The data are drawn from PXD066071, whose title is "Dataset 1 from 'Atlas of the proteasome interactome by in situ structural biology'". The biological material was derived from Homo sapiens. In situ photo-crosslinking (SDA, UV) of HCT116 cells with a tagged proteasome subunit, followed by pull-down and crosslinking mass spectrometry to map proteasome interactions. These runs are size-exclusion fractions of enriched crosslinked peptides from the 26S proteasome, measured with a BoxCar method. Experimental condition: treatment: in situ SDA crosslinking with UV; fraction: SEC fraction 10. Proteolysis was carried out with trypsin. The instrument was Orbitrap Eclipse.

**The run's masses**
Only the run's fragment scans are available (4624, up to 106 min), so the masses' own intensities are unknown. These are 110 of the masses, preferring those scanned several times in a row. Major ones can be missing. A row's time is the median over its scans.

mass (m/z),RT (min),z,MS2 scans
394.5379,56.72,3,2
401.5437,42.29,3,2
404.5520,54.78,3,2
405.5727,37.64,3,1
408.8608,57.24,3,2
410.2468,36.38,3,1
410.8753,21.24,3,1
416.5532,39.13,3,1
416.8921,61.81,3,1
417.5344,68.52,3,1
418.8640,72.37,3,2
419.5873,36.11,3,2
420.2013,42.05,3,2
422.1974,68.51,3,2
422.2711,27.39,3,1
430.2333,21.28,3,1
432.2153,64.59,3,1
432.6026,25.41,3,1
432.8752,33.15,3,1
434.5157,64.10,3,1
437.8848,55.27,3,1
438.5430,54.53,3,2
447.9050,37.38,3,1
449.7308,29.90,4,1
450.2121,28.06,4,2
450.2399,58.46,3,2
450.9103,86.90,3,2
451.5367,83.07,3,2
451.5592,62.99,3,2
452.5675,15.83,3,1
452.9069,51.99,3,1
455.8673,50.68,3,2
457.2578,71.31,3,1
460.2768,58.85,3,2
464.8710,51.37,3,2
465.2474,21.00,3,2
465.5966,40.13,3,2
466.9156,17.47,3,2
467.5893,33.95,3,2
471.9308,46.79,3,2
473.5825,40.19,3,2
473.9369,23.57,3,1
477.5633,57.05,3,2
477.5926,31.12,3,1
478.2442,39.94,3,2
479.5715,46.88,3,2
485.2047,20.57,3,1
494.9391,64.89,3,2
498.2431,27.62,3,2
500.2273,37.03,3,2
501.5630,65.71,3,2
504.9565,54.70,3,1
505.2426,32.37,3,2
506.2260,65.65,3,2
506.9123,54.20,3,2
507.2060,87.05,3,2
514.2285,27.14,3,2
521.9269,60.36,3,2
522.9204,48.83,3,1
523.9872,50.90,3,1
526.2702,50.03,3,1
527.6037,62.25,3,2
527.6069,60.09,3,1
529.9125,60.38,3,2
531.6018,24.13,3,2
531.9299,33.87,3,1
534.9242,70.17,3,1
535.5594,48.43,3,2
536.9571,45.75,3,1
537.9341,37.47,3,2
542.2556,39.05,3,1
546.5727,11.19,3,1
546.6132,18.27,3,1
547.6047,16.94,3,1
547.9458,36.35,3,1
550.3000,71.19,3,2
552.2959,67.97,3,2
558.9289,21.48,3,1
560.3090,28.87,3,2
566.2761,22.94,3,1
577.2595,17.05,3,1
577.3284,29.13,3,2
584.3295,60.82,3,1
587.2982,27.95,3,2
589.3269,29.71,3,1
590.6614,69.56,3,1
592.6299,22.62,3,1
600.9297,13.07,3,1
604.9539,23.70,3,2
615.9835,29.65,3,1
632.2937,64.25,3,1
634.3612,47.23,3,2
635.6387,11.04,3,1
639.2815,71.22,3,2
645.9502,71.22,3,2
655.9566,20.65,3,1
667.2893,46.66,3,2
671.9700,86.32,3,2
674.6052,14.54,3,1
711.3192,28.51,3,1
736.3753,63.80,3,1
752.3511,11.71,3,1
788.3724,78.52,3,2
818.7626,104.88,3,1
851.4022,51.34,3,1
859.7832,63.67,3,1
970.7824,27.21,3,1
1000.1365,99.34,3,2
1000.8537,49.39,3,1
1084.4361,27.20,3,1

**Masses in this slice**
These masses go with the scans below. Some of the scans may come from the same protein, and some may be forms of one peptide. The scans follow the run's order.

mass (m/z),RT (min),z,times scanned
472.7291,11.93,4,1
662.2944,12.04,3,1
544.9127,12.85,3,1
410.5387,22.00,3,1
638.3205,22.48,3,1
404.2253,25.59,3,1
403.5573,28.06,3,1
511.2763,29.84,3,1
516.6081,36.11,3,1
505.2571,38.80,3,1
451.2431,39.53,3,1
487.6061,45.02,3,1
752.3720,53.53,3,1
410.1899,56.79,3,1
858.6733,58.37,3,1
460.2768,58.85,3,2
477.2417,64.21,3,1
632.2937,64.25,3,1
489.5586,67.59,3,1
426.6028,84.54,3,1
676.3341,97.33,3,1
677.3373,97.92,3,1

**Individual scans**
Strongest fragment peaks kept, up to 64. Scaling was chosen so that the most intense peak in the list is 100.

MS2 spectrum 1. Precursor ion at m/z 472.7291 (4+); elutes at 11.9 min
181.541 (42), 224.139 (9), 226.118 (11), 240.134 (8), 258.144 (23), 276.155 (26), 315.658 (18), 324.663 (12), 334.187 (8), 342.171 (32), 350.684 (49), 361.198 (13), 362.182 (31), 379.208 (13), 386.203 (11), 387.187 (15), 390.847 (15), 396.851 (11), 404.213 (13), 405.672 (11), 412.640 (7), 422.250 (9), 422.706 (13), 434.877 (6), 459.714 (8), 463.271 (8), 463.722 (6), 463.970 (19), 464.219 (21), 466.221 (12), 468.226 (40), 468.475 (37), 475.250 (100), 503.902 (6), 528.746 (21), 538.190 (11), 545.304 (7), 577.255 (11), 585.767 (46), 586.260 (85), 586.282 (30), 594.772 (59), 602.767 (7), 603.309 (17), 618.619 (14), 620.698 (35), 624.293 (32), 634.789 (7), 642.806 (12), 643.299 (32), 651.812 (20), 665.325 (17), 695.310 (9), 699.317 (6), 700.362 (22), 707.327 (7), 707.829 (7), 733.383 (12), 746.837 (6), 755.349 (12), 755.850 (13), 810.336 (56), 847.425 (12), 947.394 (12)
Candidate: QLHPDRNPDDPQAQEK
ID confidence: 90%
Could also be: n/a
Peak assignments:
| m/z | ion |
|---|---|
| 224.139 | b(2)-18 |
| 226.118 | int PQ |
| 258.144 | y(2)-18 |
| 276.155 | y(2) |
| 342.171 | y(6)-17^2 |
| 350.684 | y(6)^2 |
| 361.198 | b(3)-18 |
| 362.182 | b(3)-17 |
| 379.208 | b(3) |
| 386.203 | y(3)-18 |
| 387.187 | y(3)-17 |
| 396.851 | b(10)^3 |
| 404.213 | y(3) |
| 422.706 | b(7)-17^2 |
| 468.226 | precursor-18^4 |
| 468.475 | precursor-17^4 |
| 475.250 | y(4) |
| 503.902 | y(13)^3 |
| 528.746 | b(9)-17^2 |
| 585.767 | b(10)-18^2 |
| 586.260 | b(10)-17^2 |
| 586.282 | y(5)-17 |
| 594.772 | b(10)^2 |
| 603.309 | y(5) |
| 634.789 | b(11)-17^2 |
| 643.299 | b(11)^2 |
| 695.310 | int PDRNPD |
| 700.362 | y(6) |
| 707.327 | b(12)^2 |
| 707.829 | b(12)^2+i |
| 746.837 | y(13)-17^2 |
| 755.349 | y(13)^2 |
| 755.850 | y(13)^2+i |

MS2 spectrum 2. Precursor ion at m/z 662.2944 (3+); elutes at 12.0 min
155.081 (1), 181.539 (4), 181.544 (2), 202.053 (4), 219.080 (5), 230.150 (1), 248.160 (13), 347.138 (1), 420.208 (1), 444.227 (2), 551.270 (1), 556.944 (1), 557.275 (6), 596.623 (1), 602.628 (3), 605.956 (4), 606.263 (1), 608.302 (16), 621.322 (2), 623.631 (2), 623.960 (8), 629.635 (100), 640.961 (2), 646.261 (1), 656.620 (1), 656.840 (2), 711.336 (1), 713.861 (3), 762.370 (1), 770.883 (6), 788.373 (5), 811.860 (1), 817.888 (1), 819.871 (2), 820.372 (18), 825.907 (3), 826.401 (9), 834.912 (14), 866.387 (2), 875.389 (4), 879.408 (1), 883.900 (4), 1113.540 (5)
Candidate: unassigned

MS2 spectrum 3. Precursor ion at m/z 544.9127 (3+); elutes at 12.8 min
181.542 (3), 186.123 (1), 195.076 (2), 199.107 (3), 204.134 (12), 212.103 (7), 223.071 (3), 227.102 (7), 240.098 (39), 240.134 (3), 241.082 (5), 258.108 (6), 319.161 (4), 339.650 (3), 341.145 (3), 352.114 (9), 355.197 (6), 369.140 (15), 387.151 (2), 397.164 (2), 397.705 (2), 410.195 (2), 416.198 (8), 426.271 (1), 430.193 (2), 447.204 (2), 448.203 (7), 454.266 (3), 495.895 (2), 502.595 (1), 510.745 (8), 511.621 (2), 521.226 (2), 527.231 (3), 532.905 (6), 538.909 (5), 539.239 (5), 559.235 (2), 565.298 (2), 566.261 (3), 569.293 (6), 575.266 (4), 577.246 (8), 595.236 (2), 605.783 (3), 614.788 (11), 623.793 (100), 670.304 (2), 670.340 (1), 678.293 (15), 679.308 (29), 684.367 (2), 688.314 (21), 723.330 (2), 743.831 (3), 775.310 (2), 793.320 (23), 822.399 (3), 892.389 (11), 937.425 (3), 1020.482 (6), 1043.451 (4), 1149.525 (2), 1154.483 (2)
Candidate: EQEPEKVDTEEDGK
ID confidence: 99%
Could also be: n/a
Peak assignments:
| m/z | ion |
|---|---|
| 186.123 | y(2)-18 |
| 199.107 | int EP-28 |
| 204.134 | y(2) |
| 227.102 | int EP |
| 240.098 | b(2)-18 |
| 241.082 | b(2)-17 |
| 258.108 | b(2) |
| 319.161 | y(3) |
| 339.650 | y(6)^2 |
| 355.197 | int PEK |
| 369.140 | b(3)-18 |
| 387.151 | b(3) |
| 397.164 | y(7)^2 |
| 416.198 | y(11)^3 |
| 430.193 | y(4)-18 |
| 448.203 | y(4) |
| 454.266 | int PEKV |
| 510.745 | y(9)^2 |
| 538.909 | precursor-18^3 |
| 539.239 | precursor-17^3 |
| 559.235 | y(5)-18 |
| 566.261 | y(10)-18^2 |
| 569.293 | int PEKVD |
| 575.266 | y(10)^2 |
| 577.246 | y(5) |
| 595.236 | b(5)-18 |
| 614.788 | y(11)-18^2 |
| 623.793 | y(11)^2 |
| 670.340 | int PEKVDT |
| 678.293 | y(6) |
| 679.308 | y(12)-18^2 |
| 688.314 | y(12)^2 |
| 723.330 | b(6)-18 |
| 743.831 | y(13)-17^2 |
| 775.310 | y(7)-18 |
| 793.320 | y(7) |
| 822.399 | b(7)-18 |
| 892.389 | y(8) |
| 937.425 | b(8)-18 |
| 1020.482 | y(9) |
| 1149.525 | y(10) |

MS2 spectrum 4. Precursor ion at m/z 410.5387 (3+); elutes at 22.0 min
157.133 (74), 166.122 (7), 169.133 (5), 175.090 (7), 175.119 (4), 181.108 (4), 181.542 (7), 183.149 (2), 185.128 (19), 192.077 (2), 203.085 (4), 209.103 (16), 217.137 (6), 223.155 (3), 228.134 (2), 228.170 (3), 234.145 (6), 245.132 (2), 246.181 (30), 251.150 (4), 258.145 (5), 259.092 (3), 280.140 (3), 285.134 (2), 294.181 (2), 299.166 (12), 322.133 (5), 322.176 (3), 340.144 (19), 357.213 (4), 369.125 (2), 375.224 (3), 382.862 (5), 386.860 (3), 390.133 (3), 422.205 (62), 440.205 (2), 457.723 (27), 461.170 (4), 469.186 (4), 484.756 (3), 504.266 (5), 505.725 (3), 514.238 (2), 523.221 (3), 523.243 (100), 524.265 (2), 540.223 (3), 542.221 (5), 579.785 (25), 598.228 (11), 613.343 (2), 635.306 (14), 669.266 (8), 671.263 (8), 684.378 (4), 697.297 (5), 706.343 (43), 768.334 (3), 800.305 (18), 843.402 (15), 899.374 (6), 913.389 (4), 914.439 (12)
Candidate: ALMAHAMEEVK
ID confidence: 99%
Could also be: n/a
Peak assignments:
| m/z | ion |
|---|---|
| 157.133 | a(2) |
| 175.090 | int MA-28 |
| 181.108 | int AH-28 |
| 185.128 | b(2) |
| 203.085 | int MA |
| 209.103 | int AH |
| 217.137 | int LM-28 |
| 228.170 | y(2)-18 |
| 245.132 | int LM |
| 246.181 | y(2) |
| 259.092 | int EE |
| 280.140 | int AHA |
| 340.144 | int MAH |
| 357.213 | y(3)-18 |
| 375.224 | y(3) |
| 386.860 | y(10)^3 |
| 390.133 | int MEE |
| 422.205 | y(7)^2 |
| 457.723 | y(8)^2 |
| 461.170 | int AMEE |
| 469.186 | int HAME |
| 504.266 | y(4) |
| 514.238 | y(9)-18^2 |
| 523.243 | y(9)^2 |
| 524.265 | b(5) |
| 579.785 | y(10)^2 |
| 635.306 | y(5) |
| 706.343 | y(6) |
| 843.402 | y(7) |
| 914.439 | y(8) |

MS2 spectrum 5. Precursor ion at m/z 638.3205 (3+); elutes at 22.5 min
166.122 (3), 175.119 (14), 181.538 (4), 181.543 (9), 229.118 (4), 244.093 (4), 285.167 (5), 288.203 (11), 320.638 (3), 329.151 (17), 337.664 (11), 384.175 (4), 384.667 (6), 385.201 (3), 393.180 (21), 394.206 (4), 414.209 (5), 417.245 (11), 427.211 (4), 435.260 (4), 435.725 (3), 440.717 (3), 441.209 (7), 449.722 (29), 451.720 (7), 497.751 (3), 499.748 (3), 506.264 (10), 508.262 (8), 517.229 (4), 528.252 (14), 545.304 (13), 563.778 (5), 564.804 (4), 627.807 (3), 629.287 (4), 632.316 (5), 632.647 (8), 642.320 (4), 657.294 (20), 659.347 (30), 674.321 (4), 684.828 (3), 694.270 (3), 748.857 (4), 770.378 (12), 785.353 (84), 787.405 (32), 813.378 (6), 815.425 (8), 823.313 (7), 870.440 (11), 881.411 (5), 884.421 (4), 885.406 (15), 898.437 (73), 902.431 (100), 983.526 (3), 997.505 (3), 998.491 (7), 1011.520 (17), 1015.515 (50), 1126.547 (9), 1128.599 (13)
Candidate: RQENEQLLDQNQEIR
ID confidence: 99%
Could also be: n/a
Peak assignments:
| m/z | ion |
|---|---|
| 175.119 | y(1) |
| 229.118 | int LD |
| 244.093 | int EN |
| 285.167 | b(2) |
| 288.203 | y(2) |
| 320.638 | b(5)-17^2 |
| 329.151 | b(5)^2 |
| 384.175 | b(6)-18^2 |
| 384.667 | b(6)-17^2 |
| 385.201 | y(6)-18^2 |
| 393.180 | b(6)^2 |
| 394.206 | y(6)^2 |
| 414.209 | b(3) |
| 417.245 | y(3) |
| 440.717 | b(7)-18^2 |
| 441.209 | b(7)-17^2 |
| 449.722 | b(7)^2 |
| 451.720 | y(7)^2 |
| 497.751 | b(8)-17^2 |
| 499.748 | y(8)-17^2 |
| 506.264 | b(8)^2 |
| 508.262 | y(8)^2 |
| 528.252 | b(4) |
| 545.304 | y(4) |
| 563.778 | b(9)^2 |
| 564.804 | y(9)^2 |
| 627.807 | b(10)^2 |
| 632.316 | precursor-18^3 |
| 632.647 | precursor-17^3 |
| 642.320 | y(5)-17 |
| 657.294 | b(5) |
| 659.347 | y(5) |
| 684.828 | b(11)^2 |
| 748.857 | b(12)^2 |
| 770.378 | y(6)-17 |
| 785.353 | b(6) |
| 787.405 | y(6) |
| 813.378 | b(13)^2 |
| 870.440 | a(7) |
| 881.411 | b(7)-17 |
| 884.421 | y(7)-18 |
| 885.406 | y(7)-17 |
| 898.437 | b(7) |
| 902.431 | y(7) |
| 983.526 | a(8) |
| 997.505 | y(8)-18 |
| 998.491 | y(8)-17 |
| 1011.520 | b(8) |
| 1015.515 | y(8) |
| 1126.547 | b(9) |
| 1128.599 | y(9) |

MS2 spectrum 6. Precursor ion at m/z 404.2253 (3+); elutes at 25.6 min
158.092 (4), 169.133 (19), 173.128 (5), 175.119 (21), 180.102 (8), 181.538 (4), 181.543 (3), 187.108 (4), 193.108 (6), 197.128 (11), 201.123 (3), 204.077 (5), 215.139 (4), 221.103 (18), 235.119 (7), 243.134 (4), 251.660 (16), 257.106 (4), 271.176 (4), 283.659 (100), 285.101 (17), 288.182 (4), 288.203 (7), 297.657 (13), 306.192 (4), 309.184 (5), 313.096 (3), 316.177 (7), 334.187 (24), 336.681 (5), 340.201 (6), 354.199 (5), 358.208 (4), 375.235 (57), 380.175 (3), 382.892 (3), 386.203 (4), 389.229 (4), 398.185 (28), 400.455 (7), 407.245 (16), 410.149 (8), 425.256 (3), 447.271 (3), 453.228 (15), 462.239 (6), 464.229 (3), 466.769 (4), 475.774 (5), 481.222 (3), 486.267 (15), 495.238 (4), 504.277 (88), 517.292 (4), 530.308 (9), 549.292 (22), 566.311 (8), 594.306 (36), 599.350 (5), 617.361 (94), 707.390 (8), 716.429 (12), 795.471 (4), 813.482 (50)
Candidate: LM[Oxidation]HPVLESLR
ID confidence: 99%
Could also be: n/a
Peak assignments:
| m/z | ion |
|---|---|
| 158.092 | y(1)-17 |
| 173.128 | int SL-28 |
| 175.119 | y(1) |
| 197.128 | b(2)-64 |
| 201.123 | int SL |
| 215.139 | int LE-28 |
| 235.119 | int HP |
| 243.134 | int LE |
| 257.106 | int M[Oxidation]H-28 |
| 271.176 | y(2)-17 |
| 285.101 | int M[Oxidation]H |
| 288.203 | y(2) |
| 297.657 | b(5)^2 |
| 309.184 | y(5)^2 |
| 334.187 | b(3)-64 |
| 354.199 | b(6)^2 |
| 358.208 | y(3)-17 |
| 375.235 | y(3) |
| 380.175 | b(3)-18 |
| 382.892 | precursor-64^3 |
| 398.185 | b(3) |
| 407.245 | y(7)^2 |
| 447.271 | int HPVL |
| 453.228 | b(8)-18^2 |
| 462.239 | b(8)^2 |
| 466.769 | y(8)-18^2 |
| 475.774 | y(8)^2 |
| 481.222 | int M[Oxidation]HPV |
| 486.267 | y(4)-18 |
| 495.238 | b(4) |
| 504.277 | y(4) |
| 517.292 | y(9)-64^2 |
| 530.308 | b(5)-64 |
| 549.292 | y(9)^2 |
| 566.311 | a(5) |
| 594.306 | b(5) |
| 599.350 | y(5)-18 |
| 617.361 | y(5) |
| 707.390 | b(6) |
| 716.429 | y(6) |
| 795.471 | y(7)-18 |
| 813.482 | y(7) |

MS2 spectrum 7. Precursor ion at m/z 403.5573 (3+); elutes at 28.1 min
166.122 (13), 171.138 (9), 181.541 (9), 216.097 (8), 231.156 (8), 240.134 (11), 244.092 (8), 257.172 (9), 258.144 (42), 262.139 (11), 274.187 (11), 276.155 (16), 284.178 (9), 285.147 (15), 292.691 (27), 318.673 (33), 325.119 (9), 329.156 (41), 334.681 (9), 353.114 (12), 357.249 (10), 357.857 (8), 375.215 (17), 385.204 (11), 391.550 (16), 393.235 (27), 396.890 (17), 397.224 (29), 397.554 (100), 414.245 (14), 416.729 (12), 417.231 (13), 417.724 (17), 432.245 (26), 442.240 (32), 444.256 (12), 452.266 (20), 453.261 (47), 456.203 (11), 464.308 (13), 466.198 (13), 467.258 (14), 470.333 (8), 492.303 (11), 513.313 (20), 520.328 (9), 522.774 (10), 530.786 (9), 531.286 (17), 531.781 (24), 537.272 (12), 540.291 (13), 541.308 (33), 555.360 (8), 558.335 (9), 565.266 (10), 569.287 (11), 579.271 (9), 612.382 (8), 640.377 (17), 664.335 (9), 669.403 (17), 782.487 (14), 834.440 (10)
Candidate: unidentified

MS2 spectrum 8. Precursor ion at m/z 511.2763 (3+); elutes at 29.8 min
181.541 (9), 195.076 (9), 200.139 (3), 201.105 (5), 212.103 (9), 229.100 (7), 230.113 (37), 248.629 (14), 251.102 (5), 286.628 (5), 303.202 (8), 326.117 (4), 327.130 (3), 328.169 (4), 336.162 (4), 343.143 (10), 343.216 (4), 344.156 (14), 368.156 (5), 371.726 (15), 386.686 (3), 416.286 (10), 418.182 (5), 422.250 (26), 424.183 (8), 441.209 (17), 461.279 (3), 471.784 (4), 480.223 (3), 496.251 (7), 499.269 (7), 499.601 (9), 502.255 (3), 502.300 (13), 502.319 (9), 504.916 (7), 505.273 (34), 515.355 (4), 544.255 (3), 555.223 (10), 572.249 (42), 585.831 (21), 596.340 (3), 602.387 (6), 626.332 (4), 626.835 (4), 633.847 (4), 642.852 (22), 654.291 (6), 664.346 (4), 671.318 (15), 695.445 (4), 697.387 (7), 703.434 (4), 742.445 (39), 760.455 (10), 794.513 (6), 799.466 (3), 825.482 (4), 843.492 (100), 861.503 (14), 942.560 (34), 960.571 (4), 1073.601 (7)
Candidate: TQNPMVTGTSVLGVK
ID confidence: 99%
Could also be: n/a
Peak assignments:
| m/z | ion |
|---|---|
| 201.105 | int PM-28 |
| 212.103 | b(2)-18 |
| 229.100 | int PM |
| 230.113 | b(2) |
| 303.202 | y(3) |
| 327.130 | b(3)-17 |
| 328.169 | int PMV |
| 343.143 | int NPM |
| 343.216 | y(7)-18^2 |
| 344.156 | b(3) |
| 371.726 | y(8)-18^2 |
| 416.286 | y(4) |
| 422.250 | y(9)-18^2 |
| 424.183 | b(4)-17 |
| 441.209 | b(4) |
| 471.784 | y(10)-18^2 |
| 505.273 | precursor-18^3 |
| 515.355 | y(5) |
| 544.255 | a(5) |
| 555.223 | b(5)-17 |
| 572.249 | b(5) |
| 585.831 | y(12)-18^2 |
| 602.387 | y(6) |
| 642.852 | y(13)-18^2 |
| 654.291 | b(6)-17 |
| 671.318 | b(6) |
| 703.434 | y(7) |
| 742.445 | y(8)-18 |
| 760.455 | y(8) |
| 843.492 | y(9)-18 |
| 861.503 | y(9) |
| 942.560 | y(10)-18 |
| 960.571 | y(10) |
| 1073.601 | y(11)-18 |

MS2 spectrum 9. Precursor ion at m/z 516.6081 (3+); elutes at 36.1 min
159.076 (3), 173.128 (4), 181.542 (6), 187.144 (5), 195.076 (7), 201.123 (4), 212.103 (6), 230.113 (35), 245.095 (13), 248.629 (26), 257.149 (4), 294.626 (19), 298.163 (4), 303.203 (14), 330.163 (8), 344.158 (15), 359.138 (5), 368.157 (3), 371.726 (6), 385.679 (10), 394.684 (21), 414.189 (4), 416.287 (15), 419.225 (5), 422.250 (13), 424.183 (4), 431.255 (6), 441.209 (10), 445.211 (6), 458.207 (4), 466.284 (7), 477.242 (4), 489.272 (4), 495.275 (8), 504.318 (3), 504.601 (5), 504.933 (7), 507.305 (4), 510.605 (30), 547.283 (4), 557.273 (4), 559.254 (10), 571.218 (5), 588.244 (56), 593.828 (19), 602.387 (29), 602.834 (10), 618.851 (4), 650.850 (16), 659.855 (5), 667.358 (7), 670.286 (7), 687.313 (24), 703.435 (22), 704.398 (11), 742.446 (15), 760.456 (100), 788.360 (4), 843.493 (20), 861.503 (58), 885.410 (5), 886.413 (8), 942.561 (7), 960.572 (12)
Against scan 8, this peptide measures about 16.00 Da heavier. Recurring here: scan 8's b(4), y(3), y(4), y(6), y(7), y(8), y(9) and y(10). Moved by the same mass: scan 8's b(5) to 588.244, b(6) to 687.313.
Candidate: TQNPM[Oxidation]VTGTSVLGVK
ID confidence: 99%
Could also be: n/a
Peak assignments:
| m/z | ion |
|---|---|
| 159.076 | int TG |
| 173.128 | int VT-28 |
| 201.123 | int VT |
| 212.103 | b(2)-18 |
| 230.113 | b(2) |
| 245.095 | int PM[Oxidation] |
| 303.203 | y(3) |
| 344.158 | b(3) |
| 359.138 | int NPM[Oxidation] |
| 371.726 | y(8)-18^2 |
| 416.287 | y(4) |
| 422.250 | y(9)-18^2 |
| 424.183 | b(4)-17 |
| 431.255 | y(9)^2 |
| 441.209 | b(4) |
| 445.211 | int PM[Oxidation]VT |
| 458.207 | int NPM[Oxidation]V |
| 495.275 | precursor-64^3 |
| 510.605 | precursor-18^3 |
| 571.218 | b(5)-17 |
| 588.244 | b(5) |
| 593.828 | y(12)-18^2 |
| 602.387 | y(6) |
| 602.834 | y(12)^2 |
| 650.850 | y(13)-18^2 |
| 659.855 | y(13)^2 |
| 670.286 | b(6)-17 |
| 687.313 | b(6) |
| 703.435 | y(7) |
| 742.446 | y(8)-18 |
| 760.456 | y(8) |
| 788.360 | b(7) |
| 843.493 | y(9)-18 |
| 861.503 | y(9) |
| 942.561 | y(10)-18 |
| 960.572 | y(10) |

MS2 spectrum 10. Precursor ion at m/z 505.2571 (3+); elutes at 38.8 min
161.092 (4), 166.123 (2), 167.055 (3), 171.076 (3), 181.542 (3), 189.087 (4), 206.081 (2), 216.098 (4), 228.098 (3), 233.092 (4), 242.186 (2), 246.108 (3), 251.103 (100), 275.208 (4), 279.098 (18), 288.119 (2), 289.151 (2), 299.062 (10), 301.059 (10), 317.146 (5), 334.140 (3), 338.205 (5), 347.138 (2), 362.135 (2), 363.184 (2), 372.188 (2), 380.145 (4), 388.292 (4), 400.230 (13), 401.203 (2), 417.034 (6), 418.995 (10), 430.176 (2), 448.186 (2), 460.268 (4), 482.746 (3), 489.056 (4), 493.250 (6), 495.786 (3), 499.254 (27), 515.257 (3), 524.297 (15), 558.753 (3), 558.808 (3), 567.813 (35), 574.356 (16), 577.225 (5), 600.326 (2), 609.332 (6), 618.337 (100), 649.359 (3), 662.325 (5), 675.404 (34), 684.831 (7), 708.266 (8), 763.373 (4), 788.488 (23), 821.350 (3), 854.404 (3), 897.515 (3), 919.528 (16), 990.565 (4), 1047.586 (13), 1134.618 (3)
Candidate: DYTSGAMLTGELKK
ID confidence: 99%
Could also be: n/a
Peak assignments:
| m/z | ion |
|---|---|
| 161.092 | int TS-28 |
| 171.076 | int TS-18 |
| 189.087 | int TS |
| 216.098 | int SGA |
| 228.098 | int TSG-18 |
| 242.186 | int LK |
| 246.108 | int TSG |
| 251.103 | a(2) |
| 275.208 | y(2) |
| 279.098 | b(2) |
| 288.119 | int TGE |
| 317.146 | int TSGA |
| 338.205 | y(6)^2 |
| 347.138 | int SGAM |
| 362.135 | b(3)-18 |
| 380.145 | b(3) |
| 388.292 | y(3) |
| 401.203 | int LTGE |
| 460.268 | y(8)^2 |
| 495.786 | y(9)^2 |
| 499.254 | precursor-18^3 |
| 524.297 | y(10)^2 |
| 558.808 | y(11)-18^2 |
| 567.813 | y(11)^2 |
| 574.356 | y(5) |
| 577.225 | b(6)-18 |
| 609.332 | y(12)-18^2 |
| 618.337 | y(12)^2 |
| 675.404 | y(6) |
| 708.266 | b(7)-18 |
| 788.488 | y(7) |
| 821.350 | b(8)-18 |
| 919.528 | y(8) |
| 990.565 | y(9) |
| 1047.586 | y(10) |
| 1134.618 | y(11) |

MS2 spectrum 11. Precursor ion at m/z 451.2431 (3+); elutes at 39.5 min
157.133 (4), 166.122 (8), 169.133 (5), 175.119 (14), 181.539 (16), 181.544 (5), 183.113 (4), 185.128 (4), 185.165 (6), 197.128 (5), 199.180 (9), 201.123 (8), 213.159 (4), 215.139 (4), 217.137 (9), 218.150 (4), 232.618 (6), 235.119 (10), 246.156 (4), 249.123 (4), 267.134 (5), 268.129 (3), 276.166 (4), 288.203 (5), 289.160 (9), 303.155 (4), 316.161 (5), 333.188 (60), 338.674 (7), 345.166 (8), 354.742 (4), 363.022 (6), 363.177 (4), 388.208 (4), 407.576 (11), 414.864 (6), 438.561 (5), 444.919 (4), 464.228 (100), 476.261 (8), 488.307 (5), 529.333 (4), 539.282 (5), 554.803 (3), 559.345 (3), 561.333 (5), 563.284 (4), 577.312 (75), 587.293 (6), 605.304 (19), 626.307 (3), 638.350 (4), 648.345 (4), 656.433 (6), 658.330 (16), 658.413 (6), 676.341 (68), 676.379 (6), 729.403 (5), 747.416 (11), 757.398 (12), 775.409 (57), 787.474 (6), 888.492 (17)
Candidate: HPQLEAVLMGTR
ID confidence: 99%
Could also be: n/a
Peak assignments:
| m/z | ion |
|---|---|
| 175.119 | y(1) |
| 185.165 | int VL-28 |
| 213.159 | int VL |
| 232.618 | y(4)^2 |
| 235.119 | b(2) |
| 276.166 | y(2) |
| 289.160 | y(5)^2 |
| 303.155 | b(5)^2 |
| 316.161 | y(3)-17 |
| 333.188 | y(3) |
| 338.674 | b(6)^2 |
| 345.166 | b(3)-18 |
| 363.177 | b(3) |
| 388.208 | b(7)^2 |
| 464.228 | y(4) |
| 476.261 | b(4) |
| 539.282 | int PQLEA |
| 577.312 | y(5) |
| 587.293 | b(5)-18 |
| 605.304 | b(5) |
| 638.350 | int PQLEAV |
| 648.345 | a(6) |
| 658.330 | b(6)-18 |
| 676.341 | b(6) |
| 676.379 | y(6) |
| 729.403 | y(7)-18 |
| 747.416 | y(7) |
| 757.398 | b(7)-18 |
| 775.409 | b(7) |
| 888.492 | b(8) |

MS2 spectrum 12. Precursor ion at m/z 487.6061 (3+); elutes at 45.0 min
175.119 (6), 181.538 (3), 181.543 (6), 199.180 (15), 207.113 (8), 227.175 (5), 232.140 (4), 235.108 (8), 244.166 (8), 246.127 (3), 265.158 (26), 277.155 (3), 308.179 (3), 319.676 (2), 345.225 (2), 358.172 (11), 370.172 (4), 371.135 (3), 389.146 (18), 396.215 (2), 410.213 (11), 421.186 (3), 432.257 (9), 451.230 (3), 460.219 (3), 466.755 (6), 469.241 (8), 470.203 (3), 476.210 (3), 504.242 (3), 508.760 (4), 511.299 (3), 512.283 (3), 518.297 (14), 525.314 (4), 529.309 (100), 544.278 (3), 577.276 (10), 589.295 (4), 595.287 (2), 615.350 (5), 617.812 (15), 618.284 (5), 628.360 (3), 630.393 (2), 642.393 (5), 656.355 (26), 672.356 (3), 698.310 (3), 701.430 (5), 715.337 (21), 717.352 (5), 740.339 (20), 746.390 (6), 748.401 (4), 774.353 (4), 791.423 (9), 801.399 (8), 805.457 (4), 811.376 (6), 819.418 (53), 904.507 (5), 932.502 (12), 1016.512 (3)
Candidate: GRPITMYIPSGIR
ID confidence: 99%
Could also be: n/a
Peak assignments:
| m/z | ion |
|---|---|
| 175.119 | y(1) |
| 265.158 | y(5)^2 |
| 277.155 | int YI |
| 319.676 | b(6)-18^2 |
| 345.225 | y(3) |
| 410.213 | b(7)^2 |
| 432.257 | y(4) |
| 466.755 | b(8)^2 |
| 511.299 | y(5)-18 |
| 512.283 | y(5)-17 |
| 525.314 | b(5) |
| 529.309 | y(5) |
| 628.360 | a(6) |
| 642.393 | y(6) |
| 656.355 | b(6) |
| 791.423 | a(7) |
| 805.457 | y(7) |
| 819.418 | b(7) |
| 904.507 | a(8) |
| 932.502 | b(8) |

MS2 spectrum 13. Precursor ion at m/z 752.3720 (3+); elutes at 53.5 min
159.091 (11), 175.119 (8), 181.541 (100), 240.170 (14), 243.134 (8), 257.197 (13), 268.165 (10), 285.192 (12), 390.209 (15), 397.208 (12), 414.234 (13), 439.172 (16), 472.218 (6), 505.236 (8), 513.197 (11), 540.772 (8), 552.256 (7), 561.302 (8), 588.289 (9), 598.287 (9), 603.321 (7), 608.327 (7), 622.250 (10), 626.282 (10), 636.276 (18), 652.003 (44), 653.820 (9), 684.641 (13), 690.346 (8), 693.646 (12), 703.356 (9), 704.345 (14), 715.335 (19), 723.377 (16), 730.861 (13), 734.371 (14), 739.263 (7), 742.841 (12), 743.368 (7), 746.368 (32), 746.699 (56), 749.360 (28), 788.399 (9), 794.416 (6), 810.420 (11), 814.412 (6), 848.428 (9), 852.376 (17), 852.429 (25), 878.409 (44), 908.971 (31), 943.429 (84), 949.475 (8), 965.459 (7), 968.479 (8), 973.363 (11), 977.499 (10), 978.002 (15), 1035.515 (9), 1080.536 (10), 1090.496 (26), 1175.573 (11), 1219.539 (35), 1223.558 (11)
Candidate: WDHLQRPFPETVLMDQSR
ID confidence: 99%
Could also be: n/a
Peak assignments:
| m/z | ion |
|---|---|
| 159.091 | imm W |
| 175.119 | y(1) |
| 390.209 | y(3) |
| 439.172 | b(3) |
| 505.236 | y(4) |
| 540.772 | b(8)^2 |
| 552.256 | b(4) |
| 588.289 | y(10)^2 |
| 636.276 | y(5) |
| 652.003 | y(16)^3 |
| 653.820 | b(10)^2 |
| 690.346 | y(17)^3 |
| 704.345 | b(11)^2 |
| 746.368 | precursor-18^3 |
| 746.699 | precursor-17^3 |
| 749.360 | y(6) |
| 788.399 | y(13)^2 |
| 810.420 | b(13)^2 |
| 848.428 | y(7) |
| 852.429 | y(14)^2 |
| 908.971 | y(15)^2 |
| 949.475 | y(8) |
| 977.499 | y(16)^2 |
| 978.002 | y(16)^2+i |
| 1080.536 | b(8) |
| 1175.573 | y(10) |

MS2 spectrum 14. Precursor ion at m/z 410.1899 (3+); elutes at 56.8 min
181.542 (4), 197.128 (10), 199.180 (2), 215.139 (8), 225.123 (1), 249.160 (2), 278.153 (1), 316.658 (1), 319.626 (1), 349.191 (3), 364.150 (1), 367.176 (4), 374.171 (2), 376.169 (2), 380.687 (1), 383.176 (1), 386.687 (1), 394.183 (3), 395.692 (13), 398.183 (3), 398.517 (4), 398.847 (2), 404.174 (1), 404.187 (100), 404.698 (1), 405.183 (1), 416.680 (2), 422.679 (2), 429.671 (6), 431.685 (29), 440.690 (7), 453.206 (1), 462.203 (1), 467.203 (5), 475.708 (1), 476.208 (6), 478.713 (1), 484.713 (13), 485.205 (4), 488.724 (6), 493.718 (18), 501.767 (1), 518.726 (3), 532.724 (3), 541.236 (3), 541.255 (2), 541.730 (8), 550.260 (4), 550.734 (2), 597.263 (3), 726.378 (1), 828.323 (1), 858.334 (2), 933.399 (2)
Candidate: none found

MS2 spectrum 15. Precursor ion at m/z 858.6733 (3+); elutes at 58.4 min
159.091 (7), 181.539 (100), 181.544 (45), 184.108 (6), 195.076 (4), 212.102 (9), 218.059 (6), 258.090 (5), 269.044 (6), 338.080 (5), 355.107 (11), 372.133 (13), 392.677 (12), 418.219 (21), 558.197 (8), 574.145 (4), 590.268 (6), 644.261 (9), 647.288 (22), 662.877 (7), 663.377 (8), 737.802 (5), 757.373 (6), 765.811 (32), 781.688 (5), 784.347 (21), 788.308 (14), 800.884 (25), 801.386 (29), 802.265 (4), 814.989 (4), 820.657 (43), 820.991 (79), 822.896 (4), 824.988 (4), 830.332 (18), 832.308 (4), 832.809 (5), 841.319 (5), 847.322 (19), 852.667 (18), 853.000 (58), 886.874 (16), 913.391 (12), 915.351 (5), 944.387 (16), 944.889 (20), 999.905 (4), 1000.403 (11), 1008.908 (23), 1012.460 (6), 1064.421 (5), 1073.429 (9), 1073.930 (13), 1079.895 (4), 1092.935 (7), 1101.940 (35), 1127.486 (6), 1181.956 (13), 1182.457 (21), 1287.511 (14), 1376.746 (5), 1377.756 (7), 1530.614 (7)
Candidate: NPC[Carbamidomethyl]GEEDLEGWC[Carbamidomethyl]DVEHGGDGWR
ID confidence: 99%
Could also be: n/a
Peak assignments:
| m/z | ion |
|---|---|
| 159.091 | imm W |
| 184.108 | a(2) |
| 195.076 | b(2)-17 |
| 212.102 | b(2) |
| 218.059 | int C[Carbamidomethyl]G |
| 258.090 | int PC[Carbamidomethyl] |
| 355.107 | b(3)-17 |
| 372.133 | b(3) |
| 392.677 | y(7)^2 |
| 418.219 | y(3) |
| 558.197 | b(5) |
| 590.268 | y(5) |
| 644.261 | y(11)^2 |
| 647.288 | y(6) |
| 765.811 | y(13)^2 |
| 784.347 | y(7) |
| 788.308 | y(20)^3 |
| 802.265 | b(7) |
| 820.657 | y(21)^3 |
| 820.991 | y(21)^3+i |
| 830.332 | y(14)^2 |
| 852.667 | precursor-18^3 |
| 853.000 | precursor-17^3 |
| 886.874 | y(15)^2 |
| 913.391 | y(8) |
| 915.351 | b(8) |
| 944.387 | y(16)^2 |
| 944.889 | y(16)^2+i |
| 999.905 | y(17)-18^2 |
| 1000.403 | y(17)-17^2 |
| 1008.908 | y(17)^2 |
| 1012.460 | y(9) |
| 1064.421 | y(18)-18^2 |
| 1073.429 | y(18)^2 |
| 1073.930 | y(18)^2+i |
| 1092.935 | y(19)-18^2 |
| 1101.940 | y(19)^2 |
| 1127.486 | y(10) |
| 1181.956 | y(20)^2 |
| 1182.457 | y(20)^2+i |
| 1287.511 | precursor^2 |
| 1530.614 | y(13) |

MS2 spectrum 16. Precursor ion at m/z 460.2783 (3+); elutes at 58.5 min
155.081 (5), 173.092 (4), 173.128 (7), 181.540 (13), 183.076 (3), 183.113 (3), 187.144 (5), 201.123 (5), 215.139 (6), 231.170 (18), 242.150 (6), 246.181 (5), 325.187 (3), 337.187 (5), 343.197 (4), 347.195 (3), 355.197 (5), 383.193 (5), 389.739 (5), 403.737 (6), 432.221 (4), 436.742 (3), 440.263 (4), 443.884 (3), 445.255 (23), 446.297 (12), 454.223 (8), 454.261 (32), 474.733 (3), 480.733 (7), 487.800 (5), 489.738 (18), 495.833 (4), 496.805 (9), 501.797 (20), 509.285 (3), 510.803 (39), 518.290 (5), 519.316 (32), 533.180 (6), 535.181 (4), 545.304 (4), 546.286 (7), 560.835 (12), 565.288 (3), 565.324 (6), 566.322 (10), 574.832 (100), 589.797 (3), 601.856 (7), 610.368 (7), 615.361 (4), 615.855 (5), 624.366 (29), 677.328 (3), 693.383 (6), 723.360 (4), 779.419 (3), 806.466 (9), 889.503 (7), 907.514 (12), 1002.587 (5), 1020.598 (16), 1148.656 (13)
Candidate: KLWHQLTLQVL
ID confidence: 99%
Could also be: n/a
Peak assignments:
| m/z | ion |
|---|---|
| 187.144 | int LT-28 |
| 215.139 | int LT |
| 231.170 | y(2) |
| 242.150 | int QL |
| 325.187 | int QLT-18 |
| 343.197 | int QLT |
| 347.195 | b(5)^2 |
| 403.737 | b(6)^2 |
| 445.255 | b(7)-18^2 |
| 454.261 | b(7)^2 |
| 501.797 | b(8)-18^2 |
| 510.803 | b(8)^2 |
| 565.288 | int LWHQ |
| 565.324 | b(4) |
| 566.322 | b(9)-17^2 |
| 574.832 | b(9)^2 |
| 615.361 | b(10)-18^2 |
| 615.855 | b(10)-17^2 |
| 624.366 | b(10)^2 |
| 693.383 | b(5) |
| 806.466 | b(6) |
| 889.503 | b(7)-18 |
| 907.514 | b(7) |
| 1002.587 | b(8)-18 |
| 1020.598 | b(8) |
| 1148.656 | b(9) |

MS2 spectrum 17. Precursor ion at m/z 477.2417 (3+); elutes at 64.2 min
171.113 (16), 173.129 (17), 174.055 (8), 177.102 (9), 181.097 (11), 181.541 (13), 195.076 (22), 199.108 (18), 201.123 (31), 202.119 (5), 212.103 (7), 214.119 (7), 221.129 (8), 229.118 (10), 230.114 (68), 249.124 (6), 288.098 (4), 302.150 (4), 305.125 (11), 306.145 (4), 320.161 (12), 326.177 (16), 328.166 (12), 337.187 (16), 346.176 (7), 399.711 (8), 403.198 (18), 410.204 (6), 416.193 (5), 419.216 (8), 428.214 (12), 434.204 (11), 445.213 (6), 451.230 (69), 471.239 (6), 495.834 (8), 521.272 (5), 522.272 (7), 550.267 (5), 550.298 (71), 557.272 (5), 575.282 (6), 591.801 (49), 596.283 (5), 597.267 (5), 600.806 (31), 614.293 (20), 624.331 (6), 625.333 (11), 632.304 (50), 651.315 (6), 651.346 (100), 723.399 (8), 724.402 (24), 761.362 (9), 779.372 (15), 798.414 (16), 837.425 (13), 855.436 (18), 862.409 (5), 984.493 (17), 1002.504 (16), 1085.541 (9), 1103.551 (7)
Candidate: TQPTFGFTVNW[Trp->Kynurenin]K
ID confidence: 90%
Could also be: n/a
Peak assignments:
| m/z | ion |
|---|---|
| 171.113 | int PT-28 |
| 173.129 | int TV-28 |
| 181.097 | int PT-18 |
| 199.108 | int PT |
| 201.123 | int TV |
| 202.119 | a(2) |
| 212.103 | b(2)-18 |
| 214.119 | int VN |
| 221.129 | int TF-28 |
| 230.114 | b(2) |
| 249.124 | int TF |
| 305.125 | int NW[Trp->Kynurenin] |
| 306.145 | int TFG |
| 320.161 | y(2)-17 |
| 326.177 | y(5)^2 |
| 328.166 | int PTF-18 |
| 337.187 | y(2) |
| 346.176 | int PTF |
| 399.711 | y(6)^2 |
| 403.198 | int PTFG |
| 410.204 | b(4)-18 |
| 419.216 | y(7)-18^2 |
| 428.214 | b(4) |
| 434.204 | y(3)-17 |
| 451.230 | y(3) |
| 471.239 | precursor-18^3 |
| 550.267 | int PTFGF |
| 550.298 | y(4) |
| 557.272 | b(5)-18 |
| 575.282 | b(5) |
| 591.801 | y(10)-18^2 |
| 600.806 | y(10)^2 |
| 614.293 | b(6)-18 |
| 632.304 | b(6) |
| 651.315 | int PTFGFT |
| 651.346 | y(5) |
| 761.362 | b(7)-18 |
| 779.372 | b(7) |
| 798.414 | y(6) |
| 837.425 | y(7)-18 |
| 855.436 | y(7) |
| 862.409 | b(8)-18 |
| 984.493 | y(8)-18 |
| 1002.504 | y(8) |
| 1085.541 | y(9)-18 |
| 1103.551 | y(9) |

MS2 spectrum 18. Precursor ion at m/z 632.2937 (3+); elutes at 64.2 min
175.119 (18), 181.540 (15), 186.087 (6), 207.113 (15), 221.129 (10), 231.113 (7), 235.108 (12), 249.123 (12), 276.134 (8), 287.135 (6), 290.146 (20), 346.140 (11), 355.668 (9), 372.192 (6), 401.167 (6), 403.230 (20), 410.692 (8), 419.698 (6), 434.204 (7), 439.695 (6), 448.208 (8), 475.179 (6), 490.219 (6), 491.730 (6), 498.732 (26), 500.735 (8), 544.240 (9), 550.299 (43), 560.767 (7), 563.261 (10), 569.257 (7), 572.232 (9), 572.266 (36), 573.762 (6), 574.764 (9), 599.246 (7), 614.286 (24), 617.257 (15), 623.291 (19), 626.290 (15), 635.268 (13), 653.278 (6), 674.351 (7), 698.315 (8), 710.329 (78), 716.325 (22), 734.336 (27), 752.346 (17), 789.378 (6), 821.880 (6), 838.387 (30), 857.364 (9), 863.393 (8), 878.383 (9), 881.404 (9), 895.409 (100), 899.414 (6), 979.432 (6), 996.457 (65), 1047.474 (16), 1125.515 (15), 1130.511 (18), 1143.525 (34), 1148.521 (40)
Candidate: FSESTTVFTGQC[Carbamidomethyl]FIDR
ID confidence: 99%
Could also be: n/a
Peak assignments:
| m/z | ion |
|---|---|
| 175.119 | y(1) |
| 186.087 | int GQ |
| 207.113 | a(2) |
| 221.129 | int FT-28 |
| 231.113 | int FT-18 |
| 235.108 | b(2) |
| 249.123 | int FT |
| 287.135 | int TGQ |
| 290.146 | y(2) |
| 346.140 | b(3)-18 |
| 355.668 | y(5)^2 |
| 403.230 | y(3) |
| 410.692 | y(6)-18^2 |
| 419.698 | y(6)^2 |
| 434.204 | int FTGQ |
| 439.695 | y(7)-17^2 |
| 448.208 | y(7)^2 |
| 490.219 | y(8)-17^2 |
| 498.732 | y(8)^2 |
| 550.299 | y(4) |
| 563.261 | y(9)-18^2 |
| 572.266 | y(9)^2 |
| 626.290 | precursor-18^3 |
| 635.268 | b(6)-18 |
| 653.278 | b(6) |
| 710.329 | y(5) |
| 734.336 | b(7)-18 |
| 752.346 | b(7) |
| 821.880 | y(14)-18^2 |
| 838.387 | y(6) |
| 878.383 | y(7)-17 |
| 881.404 | b(8)-18 |
| 895.409 | y(7) |
| 899.414 | b(8) |
| 979.432 | y(8)-17 |
| 996.457 | y(8) |
| 1125.515 | y(9)-18 |
| 1143.525 | y(9) |

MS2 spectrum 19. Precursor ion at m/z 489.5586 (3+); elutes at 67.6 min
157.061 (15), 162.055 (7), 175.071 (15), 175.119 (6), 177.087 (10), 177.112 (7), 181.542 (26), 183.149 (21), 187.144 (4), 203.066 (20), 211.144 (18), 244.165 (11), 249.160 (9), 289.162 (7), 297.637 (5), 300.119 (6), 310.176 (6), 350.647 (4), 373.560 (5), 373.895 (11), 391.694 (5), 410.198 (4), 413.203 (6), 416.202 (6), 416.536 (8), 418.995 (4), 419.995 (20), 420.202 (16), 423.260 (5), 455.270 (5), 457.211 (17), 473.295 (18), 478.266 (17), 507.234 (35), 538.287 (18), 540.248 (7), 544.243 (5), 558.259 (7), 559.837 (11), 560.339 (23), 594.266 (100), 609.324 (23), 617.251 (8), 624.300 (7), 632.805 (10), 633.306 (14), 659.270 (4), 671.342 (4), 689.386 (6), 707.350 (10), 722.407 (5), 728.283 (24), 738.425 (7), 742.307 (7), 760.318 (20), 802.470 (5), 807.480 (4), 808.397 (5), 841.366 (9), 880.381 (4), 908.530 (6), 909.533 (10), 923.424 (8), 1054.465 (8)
Candidate: SDPLMDTLSSMNR
ID confidence: 99%
Could also be: n/a
Peak assignments:
| m/z | ion |
|---|---|
| 175.071 | a(2) |
| 175.119 | y(1) |
| 203.066 | b(2) |
| 289.162 | y(2) |
| 297.637 | y(5)^2 |
| 300.119 | b(3) |
| 413.203 | b(4) |
| 420.202 | y(3) |
| 457.211 | int DPLM |
| 507.234 | y(4) |
| 544.243 | b(5) |
| 558.259 | int PLMDT |
| 594.266 | y(5) |
| 632.805 | y(11)^2 |
| 633.306 | y(11)^2+i |
| 659.270 | b(6) |
| 671.342 | int PLMDTL |
| 707.350 | y(6) |
| 742.307 | b(7)-18 |
| 760.318 | b(7) |
| 808.397 | y(7) |
| 923.424 | y(8) |
| 1054.465 | y(9) |

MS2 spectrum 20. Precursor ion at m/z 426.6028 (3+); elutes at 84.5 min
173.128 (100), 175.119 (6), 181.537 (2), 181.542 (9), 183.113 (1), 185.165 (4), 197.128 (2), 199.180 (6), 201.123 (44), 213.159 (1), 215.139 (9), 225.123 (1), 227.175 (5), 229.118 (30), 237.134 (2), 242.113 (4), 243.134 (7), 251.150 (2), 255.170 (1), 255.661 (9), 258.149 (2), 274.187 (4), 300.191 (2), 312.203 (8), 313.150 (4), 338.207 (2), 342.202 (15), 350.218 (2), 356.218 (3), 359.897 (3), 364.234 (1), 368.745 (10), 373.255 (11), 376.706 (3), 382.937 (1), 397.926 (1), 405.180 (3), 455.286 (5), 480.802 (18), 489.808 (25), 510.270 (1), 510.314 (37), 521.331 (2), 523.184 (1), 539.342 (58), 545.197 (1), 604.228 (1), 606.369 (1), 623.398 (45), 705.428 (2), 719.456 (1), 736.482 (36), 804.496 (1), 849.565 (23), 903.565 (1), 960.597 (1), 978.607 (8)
Candidate: SLVEIILHVVR
ID confidence: 99%
Could also be: n/a
Peak assignments:
| m/z | ion |
|---|---|
| 173.128 | a(2) |
| 175.119 | y(1) |
| 183.113 | b(2)-18 |
| 185.165 | int LV-28 |
| 199.180 | int II-28 |
| 201.123 | b(2) |
| 213.159 | int LV |
| 215.139 | int EI-28 |
| 225.123 | int EI-18 |
| 227.175 | int II |
| 229.118 | int VE |
| 237.134 | int HV |
| 243.134 | int EI |
| 251.150 | int LH |
| 255.661 | y(4)^2 |
| 274.187 | y(2) |
| 300.191 | b(3) |
| 312.203 | y(5)^2 |
| 338.207 | int EII-18 |
| 342.202 | int LVE |
| 350.218 | int LHV |
| 356.218 | int EII |
| 359.897 | y(9)^3 |
| 364.234 | int ILH |
| 368.745 | y(6)^2 |
| 373.255 | y(3) |
| 455.286 | int LVEI |
| 480.802 | y(8)-18^2 |
| 489.808 | y(8)^2 |
| 510.314 | y(4) |
| 539.342 | y(9)^2 |
| 606.369 | y(5)-17 |
| 623.398 | y(5) |
| 719.456 | y(6)-17 |
| 736.482 | y(6) |
| 849.565 | y(7) |
| 960.597 | y(8)-18 |
| 978.607 | y(8) |

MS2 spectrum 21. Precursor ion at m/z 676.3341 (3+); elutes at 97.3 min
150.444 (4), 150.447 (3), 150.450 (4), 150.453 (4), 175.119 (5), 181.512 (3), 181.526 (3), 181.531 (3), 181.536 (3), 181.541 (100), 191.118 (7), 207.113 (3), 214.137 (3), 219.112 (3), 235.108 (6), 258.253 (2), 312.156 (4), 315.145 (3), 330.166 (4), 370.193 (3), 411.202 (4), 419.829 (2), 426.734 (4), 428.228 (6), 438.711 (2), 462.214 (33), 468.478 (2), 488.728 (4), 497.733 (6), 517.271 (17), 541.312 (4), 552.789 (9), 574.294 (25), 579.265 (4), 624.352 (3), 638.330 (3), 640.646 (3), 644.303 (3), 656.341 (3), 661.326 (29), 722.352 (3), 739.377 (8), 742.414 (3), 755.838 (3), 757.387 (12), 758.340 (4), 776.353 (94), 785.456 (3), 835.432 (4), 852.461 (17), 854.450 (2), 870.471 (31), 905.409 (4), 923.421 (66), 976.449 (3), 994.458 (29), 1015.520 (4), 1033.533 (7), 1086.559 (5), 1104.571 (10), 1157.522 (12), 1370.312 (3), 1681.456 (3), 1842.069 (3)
Candidate: QWLIDTLYAFN[Deamidated]SGNVER
ID confidence: 99%
Could also be: n/a
Peak assignments:
| m/z | ion |
|---|---|
| 175.119 | y(1) |
| 191.118 | int AF-28 |
| 207.113 | int YA-28 |
| 219.112 | int AF |
| 235.108 | int YA |
| 312.156 | int IDT-18 |
| 315.145 | b(2) |
| 330.166 | int IDT |
| 411.202 | b(3)-17 |
| 428.228 | b(3) |
| 462.214 | y(8)^2 |
| 488.728 | y(9)-18^2 |
| 497.733 | y(9)^2 |
| 517.271 | y(4) |
| 541.312 | b(4) |
| 574.294 | y(5) |
| 579.265 | y(10)^2 |
| 638.330 | b(5)-18 |
| 644.303 | y(6)-17 |
| 656.341 | b(5) |
| 661.326 | y(6) |
| 739.377 | b(6)-18 |
| 757.387 | b(6) |
| 758.340 | y(7)-18 |
| 776.353 | y(7) |
| 852.461 | b(7)-18 |
| 870.471 | b(7) |
| 905.409 | y(8)-18 |
| 923.421 | y(8) |
| 976.449 | y(9)-18 |
| 994.458 | y(9) |
| 1015.520 | b(8)-18 |
| 1033.533 | b(8) |
| 1086.559 | b(9)-18 |
| 1104.571 | b(9) |
| 1157.522 | y(10) |

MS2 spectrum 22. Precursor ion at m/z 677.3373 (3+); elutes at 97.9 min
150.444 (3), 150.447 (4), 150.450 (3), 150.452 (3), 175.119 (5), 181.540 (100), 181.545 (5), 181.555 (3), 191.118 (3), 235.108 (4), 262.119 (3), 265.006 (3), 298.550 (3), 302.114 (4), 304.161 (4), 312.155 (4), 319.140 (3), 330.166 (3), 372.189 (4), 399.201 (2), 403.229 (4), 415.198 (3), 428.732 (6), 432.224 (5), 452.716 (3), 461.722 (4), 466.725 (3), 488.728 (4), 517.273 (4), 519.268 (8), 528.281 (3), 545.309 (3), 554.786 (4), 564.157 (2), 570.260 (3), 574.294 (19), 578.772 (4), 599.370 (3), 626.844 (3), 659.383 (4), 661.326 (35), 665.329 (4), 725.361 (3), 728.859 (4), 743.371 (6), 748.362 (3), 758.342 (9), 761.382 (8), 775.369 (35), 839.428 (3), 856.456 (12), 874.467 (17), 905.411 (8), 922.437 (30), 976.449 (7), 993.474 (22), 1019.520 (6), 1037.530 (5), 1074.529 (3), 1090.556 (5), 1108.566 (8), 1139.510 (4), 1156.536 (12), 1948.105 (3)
Compared with scan 21, the neutral mass is about 3.01 Da heavier. Recurring here: that scan's y(1), y(4), y(5) and y(6).
Candidate: QW[Trp->Kynurenin]LIDTLYAFNSGNVER
ID confidence: 90%
Could also be: n/a
Peak assignments:
| m/z | ion |
|---|---|
| 175.119 | y(1) |
| 235.108 | int YA |
| 262.119 | int FN |
| 302.114 | b(2)-17 |
| 304.161 | y(2) |
| 312.155 | int IDT-18 |
| 319.140 | b(2) |
| 330.166 | int IDT |
| 403.229 | y(3) |
| 415.198 | b(3)-17 |
| 432.224 | b(3) |
| 452.716 | y(8)-18^2 |
| 461.722 | y(8)^2 |
| 488.728 | y(9)-17^2 |
| 517.273 | y(4) |
| 528.281 | b(4)-17 |
| 545.309 | b(4) |
| 570.260 | y(10)-17^2 |
| 574.294 | y(5) |
| 578.772 | y(10)^2 |
| 661.326 | y(6) |
| 743.371 | b(6)-18 |
| 758.342 | y(7)-17 |
| 761.382 | b(6) |
| 775.369 | y(7) |
| 856.456 | b(7)-18 |
| 874.467 | b(7) |
| 905.411 | y(8)-17 |
| 922.437 | y(8) |
| 976.449 | y(9)-17 |
| 993.474 | y(9) |
| 1019.520 | b(8)-18 |
| 1037.530 | b(8) |
| 1090.556 | b(9)-18 |
| 1108.566 | b(9) |
| 1139.510 | y(10)-17 |
| 1156.536 | y(10) |

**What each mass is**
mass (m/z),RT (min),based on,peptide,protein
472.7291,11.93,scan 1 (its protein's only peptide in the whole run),QLHPDRNPDDPQAQEK,DNAJB11 (rests on one peptide)
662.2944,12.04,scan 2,unknown,-
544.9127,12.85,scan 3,EQEPEKVDTEEDGK,AKAP12
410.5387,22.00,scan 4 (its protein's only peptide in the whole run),ALMAHAMEEVK,KHDRBS1 (rests on one peptide)
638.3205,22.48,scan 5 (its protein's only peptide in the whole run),RQENEQLLDQNQEIR,KRTCAP3 (or a close relative) (rests on one peptide)
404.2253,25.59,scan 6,LM[Oxidation]HPVLESLR,PSMD13
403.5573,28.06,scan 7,unknown,-
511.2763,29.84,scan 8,TQNPMVTGTSVLGVK,PSMB4
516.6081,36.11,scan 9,TQNPM[Oxidation]VTGTSVLGVK,PSMB4
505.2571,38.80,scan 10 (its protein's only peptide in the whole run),DYTSGAMLTGELKK,WARS1 (rests on one peptide)
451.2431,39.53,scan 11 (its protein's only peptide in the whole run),HPQLEAVLMGTR,FLAD1 (rests on one peptide)
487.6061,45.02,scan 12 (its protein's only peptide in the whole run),GRPITMYIPSGIR,EML3 (rests on one peptide)
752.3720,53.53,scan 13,WDHLQRPFPETVLMDQSR,TCP11L1
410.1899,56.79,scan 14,unknown,-
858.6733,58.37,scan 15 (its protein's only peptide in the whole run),NPC[Carbamidomethyl]GEEDLEGWC[Carbamidomethyl]DVEHGGDGWR,FBXO2 (rests on one peptide)
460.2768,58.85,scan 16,KLWHQLTLQVL,PSMD13
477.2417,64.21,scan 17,TQPTFGFTVNW[Trp->Kynurenin]K,"AVD of Gallus gallus, a contaminant"
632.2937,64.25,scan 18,FSESTTVFTGQC[Carbamidomethyl]FIDR,"AVD of Gallus gallus, a contaminant"
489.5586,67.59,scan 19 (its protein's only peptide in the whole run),SDPLMDTLSSMNR,UBR7 (rests on one peptide)
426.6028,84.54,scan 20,SLVEIILHVVR,PSMD13
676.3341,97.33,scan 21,QWLIDTLYAFN[Deamidated]SGNVER,PSMD13
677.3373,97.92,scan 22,QW[Trp->Kynurenin]LIDTLYAFNSGNVER,PSMD13

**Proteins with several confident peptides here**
- Scans 6, 16, 20, 21 and 22: 4 peptides of 26S proteasome non-ATPase regulatory subunit 13 (PSMD13, Q9UNM6). These scans cover residues 32-42, 75-85, 217-226 and 231-247 of its 376 residues.
- Scans 17 and 18: 2 peptides of Avidin (AVD, P02701, Gallus gallus), a common contaminant. These scans cover residues 84-111 of its 152 residues.